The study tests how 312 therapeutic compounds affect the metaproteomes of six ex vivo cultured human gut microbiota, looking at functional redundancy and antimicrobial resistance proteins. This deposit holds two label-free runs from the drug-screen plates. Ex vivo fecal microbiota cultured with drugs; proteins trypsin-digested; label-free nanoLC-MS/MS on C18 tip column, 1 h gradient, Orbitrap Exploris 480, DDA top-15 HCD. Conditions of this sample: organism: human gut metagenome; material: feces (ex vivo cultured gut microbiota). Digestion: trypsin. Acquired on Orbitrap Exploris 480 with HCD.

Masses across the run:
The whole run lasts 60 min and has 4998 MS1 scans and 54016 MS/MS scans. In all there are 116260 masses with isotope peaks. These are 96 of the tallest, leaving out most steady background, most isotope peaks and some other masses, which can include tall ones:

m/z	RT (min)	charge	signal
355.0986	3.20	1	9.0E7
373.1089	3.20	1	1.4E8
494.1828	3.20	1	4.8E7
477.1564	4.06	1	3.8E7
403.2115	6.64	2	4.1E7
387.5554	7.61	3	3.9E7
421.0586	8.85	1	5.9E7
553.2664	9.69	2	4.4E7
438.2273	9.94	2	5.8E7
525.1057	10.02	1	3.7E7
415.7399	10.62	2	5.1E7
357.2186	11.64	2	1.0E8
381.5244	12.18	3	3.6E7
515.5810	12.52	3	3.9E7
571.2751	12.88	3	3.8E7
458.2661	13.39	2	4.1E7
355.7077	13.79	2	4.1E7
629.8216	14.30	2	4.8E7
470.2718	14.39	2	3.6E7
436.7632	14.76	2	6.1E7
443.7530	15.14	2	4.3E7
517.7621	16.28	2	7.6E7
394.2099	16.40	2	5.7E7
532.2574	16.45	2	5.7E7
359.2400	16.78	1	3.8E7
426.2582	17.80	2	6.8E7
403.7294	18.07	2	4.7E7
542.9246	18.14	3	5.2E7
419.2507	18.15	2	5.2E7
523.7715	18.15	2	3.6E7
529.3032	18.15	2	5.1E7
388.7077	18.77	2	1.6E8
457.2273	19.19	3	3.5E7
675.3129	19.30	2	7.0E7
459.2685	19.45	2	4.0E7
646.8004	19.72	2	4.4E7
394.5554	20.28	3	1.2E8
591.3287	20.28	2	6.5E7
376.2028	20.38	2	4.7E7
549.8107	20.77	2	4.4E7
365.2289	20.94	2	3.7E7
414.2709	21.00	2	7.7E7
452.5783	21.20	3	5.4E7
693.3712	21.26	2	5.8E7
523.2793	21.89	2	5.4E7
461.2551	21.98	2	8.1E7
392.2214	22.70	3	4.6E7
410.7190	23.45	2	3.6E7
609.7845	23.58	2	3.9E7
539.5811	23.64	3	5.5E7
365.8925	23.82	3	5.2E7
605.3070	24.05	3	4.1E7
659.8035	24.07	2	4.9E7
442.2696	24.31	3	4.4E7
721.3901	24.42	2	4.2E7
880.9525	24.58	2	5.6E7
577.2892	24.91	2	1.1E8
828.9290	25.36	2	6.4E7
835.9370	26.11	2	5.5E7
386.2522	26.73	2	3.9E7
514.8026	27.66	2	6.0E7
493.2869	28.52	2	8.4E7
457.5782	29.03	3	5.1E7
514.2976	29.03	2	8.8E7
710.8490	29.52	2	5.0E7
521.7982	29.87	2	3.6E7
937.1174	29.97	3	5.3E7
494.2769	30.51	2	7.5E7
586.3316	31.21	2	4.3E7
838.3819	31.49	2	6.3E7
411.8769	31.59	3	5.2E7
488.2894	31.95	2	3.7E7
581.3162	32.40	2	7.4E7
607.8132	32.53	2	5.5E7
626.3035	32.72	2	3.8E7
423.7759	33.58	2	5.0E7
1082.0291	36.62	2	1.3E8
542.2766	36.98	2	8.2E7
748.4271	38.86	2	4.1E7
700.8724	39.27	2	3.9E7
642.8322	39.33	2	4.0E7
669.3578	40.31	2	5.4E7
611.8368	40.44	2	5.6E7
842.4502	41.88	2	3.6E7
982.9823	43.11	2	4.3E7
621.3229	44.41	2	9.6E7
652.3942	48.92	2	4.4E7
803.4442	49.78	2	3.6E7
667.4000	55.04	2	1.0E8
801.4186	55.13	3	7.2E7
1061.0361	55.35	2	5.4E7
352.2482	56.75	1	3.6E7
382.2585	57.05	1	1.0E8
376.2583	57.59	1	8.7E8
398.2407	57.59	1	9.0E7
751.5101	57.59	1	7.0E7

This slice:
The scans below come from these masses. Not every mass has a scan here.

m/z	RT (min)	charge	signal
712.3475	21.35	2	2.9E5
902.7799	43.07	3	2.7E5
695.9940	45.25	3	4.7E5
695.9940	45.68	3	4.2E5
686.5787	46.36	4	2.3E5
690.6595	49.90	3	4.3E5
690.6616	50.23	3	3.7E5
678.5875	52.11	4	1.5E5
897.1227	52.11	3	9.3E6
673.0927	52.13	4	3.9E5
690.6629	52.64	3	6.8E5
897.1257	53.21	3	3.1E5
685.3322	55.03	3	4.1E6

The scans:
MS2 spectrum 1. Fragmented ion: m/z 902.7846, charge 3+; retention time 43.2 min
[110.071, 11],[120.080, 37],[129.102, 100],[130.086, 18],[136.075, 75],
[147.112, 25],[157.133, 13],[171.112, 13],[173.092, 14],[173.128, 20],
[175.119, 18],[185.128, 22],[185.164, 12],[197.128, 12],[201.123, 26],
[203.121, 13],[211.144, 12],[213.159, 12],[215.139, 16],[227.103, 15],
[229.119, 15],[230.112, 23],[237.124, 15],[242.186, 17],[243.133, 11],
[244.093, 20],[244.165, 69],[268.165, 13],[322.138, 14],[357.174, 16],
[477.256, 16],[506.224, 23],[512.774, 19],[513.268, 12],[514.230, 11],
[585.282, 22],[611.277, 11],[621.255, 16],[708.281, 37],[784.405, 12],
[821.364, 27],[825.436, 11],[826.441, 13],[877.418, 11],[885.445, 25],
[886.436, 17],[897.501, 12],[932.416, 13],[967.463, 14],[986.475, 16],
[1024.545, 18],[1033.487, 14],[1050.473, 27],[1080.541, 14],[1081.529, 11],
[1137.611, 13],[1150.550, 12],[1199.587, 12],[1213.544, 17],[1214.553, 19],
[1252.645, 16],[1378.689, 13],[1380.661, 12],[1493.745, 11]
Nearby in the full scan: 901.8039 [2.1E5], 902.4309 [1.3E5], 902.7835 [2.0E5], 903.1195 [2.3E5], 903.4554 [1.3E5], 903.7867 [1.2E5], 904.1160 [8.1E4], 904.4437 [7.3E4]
Sequences that fit:
* ATLKPEGQQALDQLYTQLSN[+0.9840]M[+15.9949]DPK (0.98)
Fragment annotation: 147.11 (y1) | 244.17 (y2) | 506.22 (y4) | 621.26 (y5) | 708.28 (y6) | 821.36 (y7) | 1050.47 (y9) | 1213.54 (y10) | 877.42 (y15++) | 173.09 (b2) | 825.44 (b8) | 477.26 (b9++) | 1024.55 (b10) | 512.77 (b10++) | 1137.61 (b11) | 1252.65 (b12) | 129.10 (y1-H2O) | 130.09 (y1-NH3) | 932.42 (y8-NH3) | 986.48 (y9-CH4SO) | 268.17 (b3-H2O) | 357.17 (internal LDQ) | 611.28 (internal PEGQQA) | 136.08 (immonium Y) | 1214.55 (y10 iso1)

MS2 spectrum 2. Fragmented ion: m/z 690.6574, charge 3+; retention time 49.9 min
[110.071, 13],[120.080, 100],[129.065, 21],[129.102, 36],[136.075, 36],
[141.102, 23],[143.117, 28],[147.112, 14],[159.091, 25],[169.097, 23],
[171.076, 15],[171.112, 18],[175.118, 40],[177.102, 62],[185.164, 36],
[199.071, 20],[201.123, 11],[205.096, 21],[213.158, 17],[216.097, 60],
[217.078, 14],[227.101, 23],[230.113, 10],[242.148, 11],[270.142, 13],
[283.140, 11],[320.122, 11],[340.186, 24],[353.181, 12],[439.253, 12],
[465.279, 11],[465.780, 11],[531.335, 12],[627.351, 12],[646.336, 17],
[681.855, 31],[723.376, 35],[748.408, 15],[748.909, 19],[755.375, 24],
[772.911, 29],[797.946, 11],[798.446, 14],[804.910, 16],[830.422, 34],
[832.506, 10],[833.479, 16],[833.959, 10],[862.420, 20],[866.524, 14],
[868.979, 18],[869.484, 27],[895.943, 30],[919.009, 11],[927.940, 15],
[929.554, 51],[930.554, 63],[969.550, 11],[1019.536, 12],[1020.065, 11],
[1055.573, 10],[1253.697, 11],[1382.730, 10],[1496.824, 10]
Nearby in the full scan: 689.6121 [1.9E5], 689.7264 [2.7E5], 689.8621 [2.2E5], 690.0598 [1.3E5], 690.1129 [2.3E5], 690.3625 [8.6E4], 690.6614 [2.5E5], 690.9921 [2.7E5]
Sequences that fit:
* TNMDVM[+15.9949]AALNEAFDTVRR (0.90)
Fragment annotation: 175.12 (y1) | 531.34 (y4) | 646.34 (y11++) | 681.86 (y12++) | 755.38 (y13++) | 804.91 (y14++) | 862.42 (y15++) | 927.94 (y16++) | 216.10 (b2) | 723.38 (y13-CH4SO++) | 772.91 (y14-CH4SO++) | 830.42 (y15-CH4SO++) | 895.94 (y16-CH4SO++) | 199.07 (b2-NH3) | 120.08 (immonium F)

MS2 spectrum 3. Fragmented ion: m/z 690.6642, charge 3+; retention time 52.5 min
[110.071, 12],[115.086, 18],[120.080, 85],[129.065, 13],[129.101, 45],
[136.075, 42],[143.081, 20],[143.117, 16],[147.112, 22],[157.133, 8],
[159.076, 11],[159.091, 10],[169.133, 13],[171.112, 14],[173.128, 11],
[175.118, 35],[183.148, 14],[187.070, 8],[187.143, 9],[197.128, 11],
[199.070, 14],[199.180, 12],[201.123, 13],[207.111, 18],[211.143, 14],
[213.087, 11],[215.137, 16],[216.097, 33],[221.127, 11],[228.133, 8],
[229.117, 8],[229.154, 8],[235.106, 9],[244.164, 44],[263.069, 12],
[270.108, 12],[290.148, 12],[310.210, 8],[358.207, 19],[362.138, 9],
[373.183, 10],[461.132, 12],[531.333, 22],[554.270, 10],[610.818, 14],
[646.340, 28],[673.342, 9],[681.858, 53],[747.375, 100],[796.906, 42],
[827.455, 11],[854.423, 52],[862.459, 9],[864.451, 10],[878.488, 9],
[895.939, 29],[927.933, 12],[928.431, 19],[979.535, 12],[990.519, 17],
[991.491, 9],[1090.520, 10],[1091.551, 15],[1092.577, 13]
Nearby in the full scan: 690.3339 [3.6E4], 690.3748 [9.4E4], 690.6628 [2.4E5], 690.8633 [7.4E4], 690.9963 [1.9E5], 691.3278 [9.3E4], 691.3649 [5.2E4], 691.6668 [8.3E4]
The same precursor as scan 2, but 3 min later. A modification may sit on another residue here, which would move the fragments between the two sites. Recurring here: that scan's b2, y1, y4, y11++, y12++ and y16++.
Sequences that fit:
* TNM[+15.9949]DVMAALNEAFDTVRR (0.99)
Fragment annotation: 175.12 (y1) | 531.33 (y4) | 610.82 (y10++) | 646.34 (y11++) | 681.86 (y12++) | 747.38 (y13++) | 796.91 (y14++) | 854.42 (y15++) | 927.93 (y16++) | 216.10 (b2) | 1090.52 (y9-NH3) | 673.34 (y12-NH3++) | 895.94 (y16-CH4SO++) | 199.07 (b2-NH3) | 461.13 (b4-NH3) | 115.09 (internal AA-CO) | 143.08 (internal AA) | 173.13 (internal TV-CO) | 201.12 (internal TV) | 228.13 (internal LN) | 263.07 (internal M[+15.9949]D) | 362.14 (internal M[+15.9949]DV) | 120.08 (immonium F) | 928.43 (y16++ iso1)

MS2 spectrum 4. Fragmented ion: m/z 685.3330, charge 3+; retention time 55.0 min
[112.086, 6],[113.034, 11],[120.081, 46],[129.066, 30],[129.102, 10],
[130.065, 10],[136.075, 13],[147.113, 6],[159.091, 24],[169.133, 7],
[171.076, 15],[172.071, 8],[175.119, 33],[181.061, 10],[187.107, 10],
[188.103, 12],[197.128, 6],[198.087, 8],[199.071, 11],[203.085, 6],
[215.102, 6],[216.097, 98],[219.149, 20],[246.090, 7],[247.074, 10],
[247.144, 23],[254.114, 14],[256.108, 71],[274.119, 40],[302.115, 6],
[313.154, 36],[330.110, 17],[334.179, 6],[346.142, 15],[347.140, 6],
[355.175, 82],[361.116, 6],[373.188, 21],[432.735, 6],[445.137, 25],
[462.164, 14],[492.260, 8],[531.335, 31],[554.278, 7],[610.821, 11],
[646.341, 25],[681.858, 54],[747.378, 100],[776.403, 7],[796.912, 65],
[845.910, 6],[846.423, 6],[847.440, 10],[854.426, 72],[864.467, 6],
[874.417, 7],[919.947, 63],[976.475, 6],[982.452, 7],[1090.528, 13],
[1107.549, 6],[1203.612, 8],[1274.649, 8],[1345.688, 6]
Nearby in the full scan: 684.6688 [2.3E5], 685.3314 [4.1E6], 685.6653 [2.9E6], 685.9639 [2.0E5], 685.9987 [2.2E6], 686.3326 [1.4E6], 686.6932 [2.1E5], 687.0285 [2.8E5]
Against scan 2, this peptide measures about 15.97 Da lighter. The peaks in common include scan 2's b2, y1, y4, y11++ and y12++. Shifted by that mass, divided by the ion's charge: scan 2's y13++ to 747.38, y14++ to 796.91, y15++ to 854.43, y16++ to 919.95.
Sequences that fit:
* TNMDVMAALNEAFDTVRR (0.99)
Fragment annotation: 175.12 (y1) | 531.34 (y4) | 864.47 (y7) | 432.74 (y7++) | 1107.55 (y9) | 554.28 (y9++) | 610.82 (y10++) | 646.34 (y11++) | 681.86 (y12++) | 747.38 (y13++) | 796.91 (y14++) | 854.43 (y15++) | 919.95 (y16++) | 216.10 (b2) | 347.14 (b3) | 462.16 (b4) | 776.40 (y6-NH3) | 847.44 (y7-NH3) | 976.48 (y8-NH3) | 1090.53 (y9-NH3) | 1203.61 (y10-NH3) | 1274.65 (y11-NH3) | 1345.69 (y12-NH3) | 845.91 (y15-NH3++) | 198.09 (b2-H2O) | 199.07 (b2-NH3) | 330.11 (b3-NH3) | 445.14 (b4-NH3) | 188.10 (a2) | 187.11 (internal DV-CO) | 203.09 (internal MA) | 215.10 (internal DV) | 246.09 (internal NM) | 247.07 (internal MD) | 274.12 (internal MAA) | 346.14 (internal MDV) | 361.12 (internal NMD) | 373.19 (internal VMAA) | 112.09 (immonium R-NH3) | 120.08 (immonium F)

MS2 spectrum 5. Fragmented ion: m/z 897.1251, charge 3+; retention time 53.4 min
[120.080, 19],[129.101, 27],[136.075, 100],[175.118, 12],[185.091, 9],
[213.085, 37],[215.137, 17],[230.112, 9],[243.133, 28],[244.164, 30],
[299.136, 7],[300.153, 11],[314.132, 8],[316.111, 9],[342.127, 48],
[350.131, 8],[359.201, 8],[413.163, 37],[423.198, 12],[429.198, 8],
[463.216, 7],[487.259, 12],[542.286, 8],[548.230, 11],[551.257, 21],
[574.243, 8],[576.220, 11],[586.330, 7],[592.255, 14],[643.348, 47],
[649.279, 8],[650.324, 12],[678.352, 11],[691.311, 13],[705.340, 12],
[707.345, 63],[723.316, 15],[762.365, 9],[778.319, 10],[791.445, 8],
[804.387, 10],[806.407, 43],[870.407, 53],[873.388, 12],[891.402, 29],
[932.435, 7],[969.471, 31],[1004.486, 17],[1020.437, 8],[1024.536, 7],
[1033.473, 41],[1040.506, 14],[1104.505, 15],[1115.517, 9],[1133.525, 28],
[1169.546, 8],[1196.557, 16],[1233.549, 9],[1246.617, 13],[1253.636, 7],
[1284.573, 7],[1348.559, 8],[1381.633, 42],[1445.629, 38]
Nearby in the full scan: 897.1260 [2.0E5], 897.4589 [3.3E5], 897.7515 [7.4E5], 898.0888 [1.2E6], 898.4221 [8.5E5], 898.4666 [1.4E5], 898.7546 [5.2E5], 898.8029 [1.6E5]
Compared with scan 1, the neutral mass is about 16.98 Da lighter. Shared peaks include scan 1's b10 and y2. Moved by the same mass: scan 1's y6 to 691.31, y7 to 804.39, y10 to 1196.56.
Sequences that fit:
* ATLKPEGQQALDQLYTQLSNMDPK (0.90)
Fragment annotation: 244.16 (y2) | 691.31 (y6) | 804.39 (y7) | 932.44 (y8) | 1196.56 (y10) | 1024.54 (b10) | 129.10 (y1-H2O) | 136.08 (immonium Y)
Likely co-fragmented peptide: IESDFLGELEIPDEAYYGVQTM[+15.9949]R (3+, m/z 897.75): 175.12 (y1) | 243.13 (b2) | 423.20 (y3) | 551.26 (y4) | 592.26 (b5) | 650.32 (y5) | 705.34 (b6) | 707.35 (y6) | 762.37 (b7) | 870.41 (y7) | 891.40 (b8) | 1004.49 (b9) | 1033.47 (y8) | 1104.51 (y9) | 1133.53 (b10) | 1233.55 (y10) | 1246.62 (b11) | 1445.63 (y12)

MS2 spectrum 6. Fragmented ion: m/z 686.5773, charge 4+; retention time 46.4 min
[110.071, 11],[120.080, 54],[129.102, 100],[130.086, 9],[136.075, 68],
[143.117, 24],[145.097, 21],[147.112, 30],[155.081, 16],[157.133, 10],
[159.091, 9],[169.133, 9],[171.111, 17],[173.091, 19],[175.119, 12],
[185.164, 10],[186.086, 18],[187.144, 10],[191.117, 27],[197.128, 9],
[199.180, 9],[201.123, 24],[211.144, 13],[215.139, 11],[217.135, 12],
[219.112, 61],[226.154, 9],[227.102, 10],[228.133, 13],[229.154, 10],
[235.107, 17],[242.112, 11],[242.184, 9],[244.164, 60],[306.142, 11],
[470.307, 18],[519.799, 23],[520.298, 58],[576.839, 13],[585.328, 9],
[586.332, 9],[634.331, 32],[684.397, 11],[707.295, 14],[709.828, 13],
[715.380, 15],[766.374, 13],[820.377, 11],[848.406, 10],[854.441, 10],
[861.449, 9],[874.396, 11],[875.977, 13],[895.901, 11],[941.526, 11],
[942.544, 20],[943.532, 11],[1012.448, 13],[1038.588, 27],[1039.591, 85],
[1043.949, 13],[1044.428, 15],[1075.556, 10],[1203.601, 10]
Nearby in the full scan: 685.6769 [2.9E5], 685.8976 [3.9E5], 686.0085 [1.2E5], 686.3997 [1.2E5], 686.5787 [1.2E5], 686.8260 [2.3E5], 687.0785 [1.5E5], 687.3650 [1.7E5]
Sequences that fit:
* ATLKPEGQQALDQLYTQLSNM[+15.9949]DPK and a calcium ion in place of two protons (+37.947 Da), position not fixed by the fragments (0.40)
* something unlisted (0.60)
Fragment annotation: 147.11 (y1) | 244.16 (y2) | 707.30 (y6) | 820.38 (y7) | 895.90 (y15++) | 173.09 (b2) | 709.83 (b13++) | 766.37 (b14++) | 129.10 (y1-H2O) | 130.09 (y1-NH3) | 226.15 (y2-H2O) | 1043.95 (y18-NH3++) | 155.08 (b2-H2O) | 145.10 (a2) | 136.08 (immonium Y)

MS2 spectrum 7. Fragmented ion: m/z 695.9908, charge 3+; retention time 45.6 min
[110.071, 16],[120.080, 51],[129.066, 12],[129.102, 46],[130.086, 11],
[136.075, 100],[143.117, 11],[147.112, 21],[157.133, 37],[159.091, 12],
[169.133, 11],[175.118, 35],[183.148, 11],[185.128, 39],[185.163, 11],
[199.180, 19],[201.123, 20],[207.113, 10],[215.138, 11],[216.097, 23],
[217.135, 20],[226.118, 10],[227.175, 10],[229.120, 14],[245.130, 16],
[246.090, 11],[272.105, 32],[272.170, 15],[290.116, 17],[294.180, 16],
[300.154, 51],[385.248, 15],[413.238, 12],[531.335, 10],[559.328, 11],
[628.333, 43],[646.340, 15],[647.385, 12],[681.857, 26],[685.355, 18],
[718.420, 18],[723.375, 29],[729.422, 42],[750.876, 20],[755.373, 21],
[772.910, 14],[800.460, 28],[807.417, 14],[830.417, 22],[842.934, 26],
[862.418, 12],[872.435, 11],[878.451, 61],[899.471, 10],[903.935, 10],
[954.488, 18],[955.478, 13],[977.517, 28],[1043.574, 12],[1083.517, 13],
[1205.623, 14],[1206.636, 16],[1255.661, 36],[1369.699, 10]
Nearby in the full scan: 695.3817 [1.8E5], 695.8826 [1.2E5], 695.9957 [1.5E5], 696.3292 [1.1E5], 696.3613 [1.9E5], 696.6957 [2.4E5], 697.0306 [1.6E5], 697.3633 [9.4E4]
Compared with scan 3, the neutral mass is about 15.98 Da heavier. Recurring here: that scan's b2, y1, y4, y11++ and y12++. Shifted by that mass, divided by the ion's charge: that scan's y13++ to 755.37, y15++ to 862.42.
Sequences that fit:
* TNM[+15.9949]DVM[+15.9949]AALNEAFDTVRR (0.90)
Fragment annotation: 175.12 (y1) | 531.34 (y4) | 646.34 (y11++) | 681.86 (y12++) | 755.37 (y13++) | 862.42 (y15++) | 216.10 (b2) | 723.38 (y13-CH4SO++) | 830.42 (y15-CH4SO++) | 120.08 (immonium F)
Likely co-fragmented peptide: ALDLVC[+57.0215]AYVLPR (2+, m/z 695.38): 185.13 (b2) | 272.17 (y2) | 300.15 (b3) | 413.24 (b4) | 647.39 (y5) | 718.42 (y6) | 878.45 (y7) | 977.52 (y8) | 1205.62 (y10)

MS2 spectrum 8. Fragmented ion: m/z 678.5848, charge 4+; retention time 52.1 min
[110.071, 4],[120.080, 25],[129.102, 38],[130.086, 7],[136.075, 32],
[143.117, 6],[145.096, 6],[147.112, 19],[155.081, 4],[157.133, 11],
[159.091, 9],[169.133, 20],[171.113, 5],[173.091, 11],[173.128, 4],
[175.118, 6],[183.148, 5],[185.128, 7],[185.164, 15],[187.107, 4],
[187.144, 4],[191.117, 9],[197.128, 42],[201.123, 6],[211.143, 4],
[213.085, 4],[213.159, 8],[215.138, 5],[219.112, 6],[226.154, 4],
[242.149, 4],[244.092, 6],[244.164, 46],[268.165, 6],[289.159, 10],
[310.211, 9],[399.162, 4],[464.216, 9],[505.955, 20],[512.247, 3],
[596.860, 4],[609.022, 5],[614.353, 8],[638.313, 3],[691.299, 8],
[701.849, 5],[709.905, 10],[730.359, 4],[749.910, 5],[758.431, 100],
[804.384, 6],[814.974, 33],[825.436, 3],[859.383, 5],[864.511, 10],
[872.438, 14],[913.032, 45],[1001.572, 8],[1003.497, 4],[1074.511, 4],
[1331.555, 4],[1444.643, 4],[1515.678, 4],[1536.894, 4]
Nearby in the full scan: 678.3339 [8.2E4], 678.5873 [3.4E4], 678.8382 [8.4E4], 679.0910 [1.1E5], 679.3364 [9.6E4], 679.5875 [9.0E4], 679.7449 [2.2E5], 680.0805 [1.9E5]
Sequences that fit:
* ATLKPEGQQALDQLYTQLSNMDPK and a sodium ion in place of a proton (+21.982 Da), position not fixed by the fragments (0.40)
* something unlisted (0.60)
Fragment annotation: 147.11 (y1) | 244.16 (y2) | 691.30 (y6) | 804.38 (y7) | 173.09 (b2) | 825.44 (b8) | 701.85 (b13++) | 129.10 (y1-H2O) | 130.09 (y1-NH3) | 226.15 (y2-H2O) | 155.08 (b2-H2O) | 268.17 (b3-H2O) | 145.10 (a2) | 136.08 (immonium Y)

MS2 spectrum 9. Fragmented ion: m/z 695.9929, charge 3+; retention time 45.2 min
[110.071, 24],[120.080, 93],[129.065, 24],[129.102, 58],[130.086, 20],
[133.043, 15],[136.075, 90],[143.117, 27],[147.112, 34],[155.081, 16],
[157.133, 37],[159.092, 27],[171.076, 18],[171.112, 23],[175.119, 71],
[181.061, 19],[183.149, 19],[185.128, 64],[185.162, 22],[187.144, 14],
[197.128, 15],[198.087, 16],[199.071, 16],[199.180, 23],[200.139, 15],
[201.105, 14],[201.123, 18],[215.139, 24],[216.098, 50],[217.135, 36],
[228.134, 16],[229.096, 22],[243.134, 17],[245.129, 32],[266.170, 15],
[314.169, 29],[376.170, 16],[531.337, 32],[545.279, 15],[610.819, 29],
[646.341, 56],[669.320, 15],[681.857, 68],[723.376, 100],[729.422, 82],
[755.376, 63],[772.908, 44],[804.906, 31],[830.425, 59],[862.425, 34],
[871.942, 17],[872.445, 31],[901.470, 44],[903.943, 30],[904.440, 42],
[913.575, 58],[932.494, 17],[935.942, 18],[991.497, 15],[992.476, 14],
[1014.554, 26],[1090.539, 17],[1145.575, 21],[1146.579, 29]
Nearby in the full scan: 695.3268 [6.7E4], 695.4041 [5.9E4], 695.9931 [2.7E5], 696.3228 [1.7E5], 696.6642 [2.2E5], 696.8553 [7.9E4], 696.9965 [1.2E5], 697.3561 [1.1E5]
Same precursor as scan 7 and at about the same time. Recurring here: that scan's b2, y1, y4, y11++, y12++, y13++ and y15++.
Sequences that fit:
* TNM[+15.9949]DVM[+15.9949]AALNEAFDTVRR (0.99)
Fragment annotation: 175.12 (y1) | 531.34 (y4) | 266.17 (y4++) | 610.82 (y10++) | 646.34 (y11++) | 681.86 (y12++) | 755.38 (y13++) | 804.91 (y14++) | 862.43 (y15++) | 935.94 (y16++) | 216.10 (b2) | 1090.54 (y9-NH3) | 545.28 (y9-H2O++) | 723.38 (y13-CH4SO++) | 772.91 (y14-CH4SO++) | 830.43 (y15-CH4SO++) | 903.94 (y16-CH4SO++) | 198.09 (b2-H2O) | 199.07 (b2-NH3) | 120.08 (immonium F) | 904.44 (y16-CH4SO++ iso1)

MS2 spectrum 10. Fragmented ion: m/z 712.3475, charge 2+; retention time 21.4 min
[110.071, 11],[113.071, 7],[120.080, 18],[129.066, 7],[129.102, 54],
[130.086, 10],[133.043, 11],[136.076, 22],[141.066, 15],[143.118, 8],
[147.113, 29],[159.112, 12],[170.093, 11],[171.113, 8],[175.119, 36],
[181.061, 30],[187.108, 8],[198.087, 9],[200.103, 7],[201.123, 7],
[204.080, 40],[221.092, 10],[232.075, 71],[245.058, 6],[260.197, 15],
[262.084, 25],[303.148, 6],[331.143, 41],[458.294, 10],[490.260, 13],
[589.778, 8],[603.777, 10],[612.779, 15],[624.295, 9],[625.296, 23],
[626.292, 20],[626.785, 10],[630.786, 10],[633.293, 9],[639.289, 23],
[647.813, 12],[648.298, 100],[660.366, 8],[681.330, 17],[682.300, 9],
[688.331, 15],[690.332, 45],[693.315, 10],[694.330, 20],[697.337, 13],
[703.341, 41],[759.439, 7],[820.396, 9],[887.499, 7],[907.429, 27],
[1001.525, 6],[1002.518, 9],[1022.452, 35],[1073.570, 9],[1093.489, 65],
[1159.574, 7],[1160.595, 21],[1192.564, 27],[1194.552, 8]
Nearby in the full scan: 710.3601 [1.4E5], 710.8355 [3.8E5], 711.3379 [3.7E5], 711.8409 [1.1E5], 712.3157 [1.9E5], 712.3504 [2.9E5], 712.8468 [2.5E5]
Sequences that fit: none found

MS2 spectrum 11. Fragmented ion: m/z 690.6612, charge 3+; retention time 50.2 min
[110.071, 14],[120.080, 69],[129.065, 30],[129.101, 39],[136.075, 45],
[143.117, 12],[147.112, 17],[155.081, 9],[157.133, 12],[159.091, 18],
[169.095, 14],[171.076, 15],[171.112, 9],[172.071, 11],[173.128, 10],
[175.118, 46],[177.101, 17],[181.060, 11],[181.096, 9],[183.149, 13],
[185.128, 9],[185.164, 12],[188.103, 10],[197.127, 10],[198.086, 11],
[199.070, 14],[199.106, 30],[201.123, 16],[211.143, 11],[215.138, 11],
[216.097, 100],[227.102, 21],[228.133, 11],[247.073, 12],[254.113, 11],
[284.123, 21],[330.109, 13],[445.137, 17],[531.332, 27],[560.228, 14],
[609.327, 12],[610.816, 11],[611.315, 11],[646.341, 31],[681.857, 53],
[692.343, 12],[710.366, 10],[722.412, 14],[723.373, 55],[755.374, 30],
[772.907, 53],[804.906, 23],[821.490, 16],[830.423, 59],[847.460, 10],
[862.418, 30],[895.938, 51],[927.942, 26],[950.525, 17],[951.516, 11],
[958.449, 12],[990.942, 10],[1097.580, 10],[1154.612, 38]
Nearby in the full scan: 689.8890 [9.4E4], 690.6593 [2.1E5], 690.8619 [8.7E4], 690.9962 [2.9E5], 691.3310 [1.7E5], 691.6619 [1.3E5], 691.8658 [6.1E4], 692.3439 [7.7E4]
The same precursor as scan 3, but 2 min earlier. A modification may sit on another residue here, which would move the fragments between the two sites. The peaks in common include that scan's b2, y1, y4, y10++, y11++, y12++ and y16++.
Sequences that fit:
* TNMDVM[+15.9949]AALNEAFDTVRR (0.99)
Fragment annotation: 175.12 (y1) | 531.33 (y4) | 610.82 (y10++) | 646.34 (y11++) | 681.86 (y12++) | 755.37 (y13++) | 804.91 (y14++) | 862.42 (y15++) | 927.94 (y16++) | 216.10 (b2) | 723.37 (y13-CH4SO++) | 772.91 (y14-CH4SO++) | 830.42 (y15-CH4SO++) | 895.94 (y16-CH4SO++) | 198.09 (b2-H2O) | 199.07 (b2-NH3) | 330.11 (b3-NH3) | 445.14 (b4-NH3) | 188.10 (a2) | 120.08 (immonium F) | 611.32 (y10++ iso1)

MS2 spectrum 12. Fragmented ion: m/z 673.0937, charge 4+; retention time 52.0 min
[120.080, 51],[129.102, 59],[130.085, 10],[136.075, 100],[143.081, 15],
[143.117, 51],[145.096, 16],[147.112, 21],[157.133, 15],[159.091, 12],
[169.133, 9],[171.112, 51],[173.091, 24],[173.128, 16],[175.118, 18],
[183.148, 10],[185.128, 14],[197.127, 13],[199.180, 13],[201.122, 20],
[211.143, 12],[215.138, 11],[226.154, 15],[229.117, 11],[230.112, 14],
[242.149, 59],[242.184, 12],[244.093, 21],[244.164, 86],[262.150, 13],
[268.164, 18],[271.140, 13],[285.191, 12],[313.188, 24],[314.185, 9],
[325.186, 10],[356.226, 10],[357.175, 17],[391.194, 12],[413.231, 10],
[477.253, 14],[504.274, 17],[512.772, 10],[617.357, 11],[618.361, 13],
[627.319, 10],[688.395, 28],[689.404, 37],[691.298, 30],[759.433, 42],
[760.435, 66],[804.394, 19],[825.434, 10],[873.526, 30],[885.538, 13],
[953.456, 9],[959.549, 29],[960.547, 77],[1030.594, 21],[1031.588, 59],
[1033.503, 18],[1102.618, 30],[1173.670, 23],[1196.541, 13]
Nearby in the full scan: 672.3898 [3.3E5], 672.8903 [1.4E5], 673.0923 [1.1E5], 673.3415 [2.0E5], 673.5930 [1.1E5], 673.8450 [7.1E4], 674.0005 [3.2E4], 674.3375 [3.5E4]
Same neutral mass as scan 5, at another charge. Shared peaks include scan 5's y2, y6, y7 and y10.
Sequences that fit:
* ATLKPEGQQALDQLYTQLSNMDPK (0.90)
Fragment annotation: 147.11 (y1) | 244.16 (y2) | 691.30 (y6) | 804.39 (y7) | 1033.50 (y9) | 1196.54 (y10) | 173.09 (b2) | 825.43 (b8) | 413.23 (b8++) | 477.25 (b9++) | 512.77 (b10++) | 129.10 (y1-H2O) | 130.09 (y1-NH3) | 226.15 (y2-H2O) | 268.16 (b3-H2O) | 145.10 (a2) | 357.18 (internal LDQ) | 136.08 (immonium Y)
Likely co-fragmented peptide: GIAAASLAAILESR (2+, m/z 671.89): 171.11 (b2) | 175.12 (y1) | 242.15 (b3) | 262.15 (y2) | 391.19 (y3) | 504.27 (y4) | 617.36 (y5) | 688.40 (y6) | 759.43 (y7) | 959.55 (y9)

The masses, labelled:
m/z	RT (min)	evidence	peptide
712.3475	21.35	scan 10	unknown
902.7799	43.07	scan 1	ATLKPEGQQALDQLYTQLSN[+0.9840]M[+15.9949]DPK
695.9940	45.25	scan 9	TNM[+15.9949]DVM[+15.9949]AALNEAFDTVRR
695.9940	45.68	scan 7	TNM[+15.9949]DVM[+15.9949]AALNEAFDTVRR
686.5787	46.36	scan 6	ATLKPEGQQALDQLYTQLSNM[+15.9949]DPK and a calcium ion in place of two protons (+37.947 Da), position not fixed by the fragments (only a guess)
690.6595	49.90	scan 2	TNMDVM[+15.9949]AALNEAFDTVRR
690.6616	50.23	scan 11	TNMDVM[+15.9949]AALNEAFDTVRR
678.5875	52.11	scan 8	ATLKPEGQQALDQLYTQLSNMDPK, carrying a sodium ion in place of a proton (+21.982 Da) at an undetermined site (only a guess)
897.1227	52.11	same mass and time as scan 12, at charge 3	ATLKPEGQQALDQLYTQLSNMDPK
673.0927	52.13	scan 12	ATLKPEGQQALDQLYTQLSNMDPK
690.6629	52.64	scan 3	TNM[+15.9949]DVMAALNEAFDTVRR
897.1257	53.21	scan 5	ATLKPEGQQALDQLYTQLSNMDPK
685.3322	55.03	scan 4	TNMDVMAALNEAFDTVRR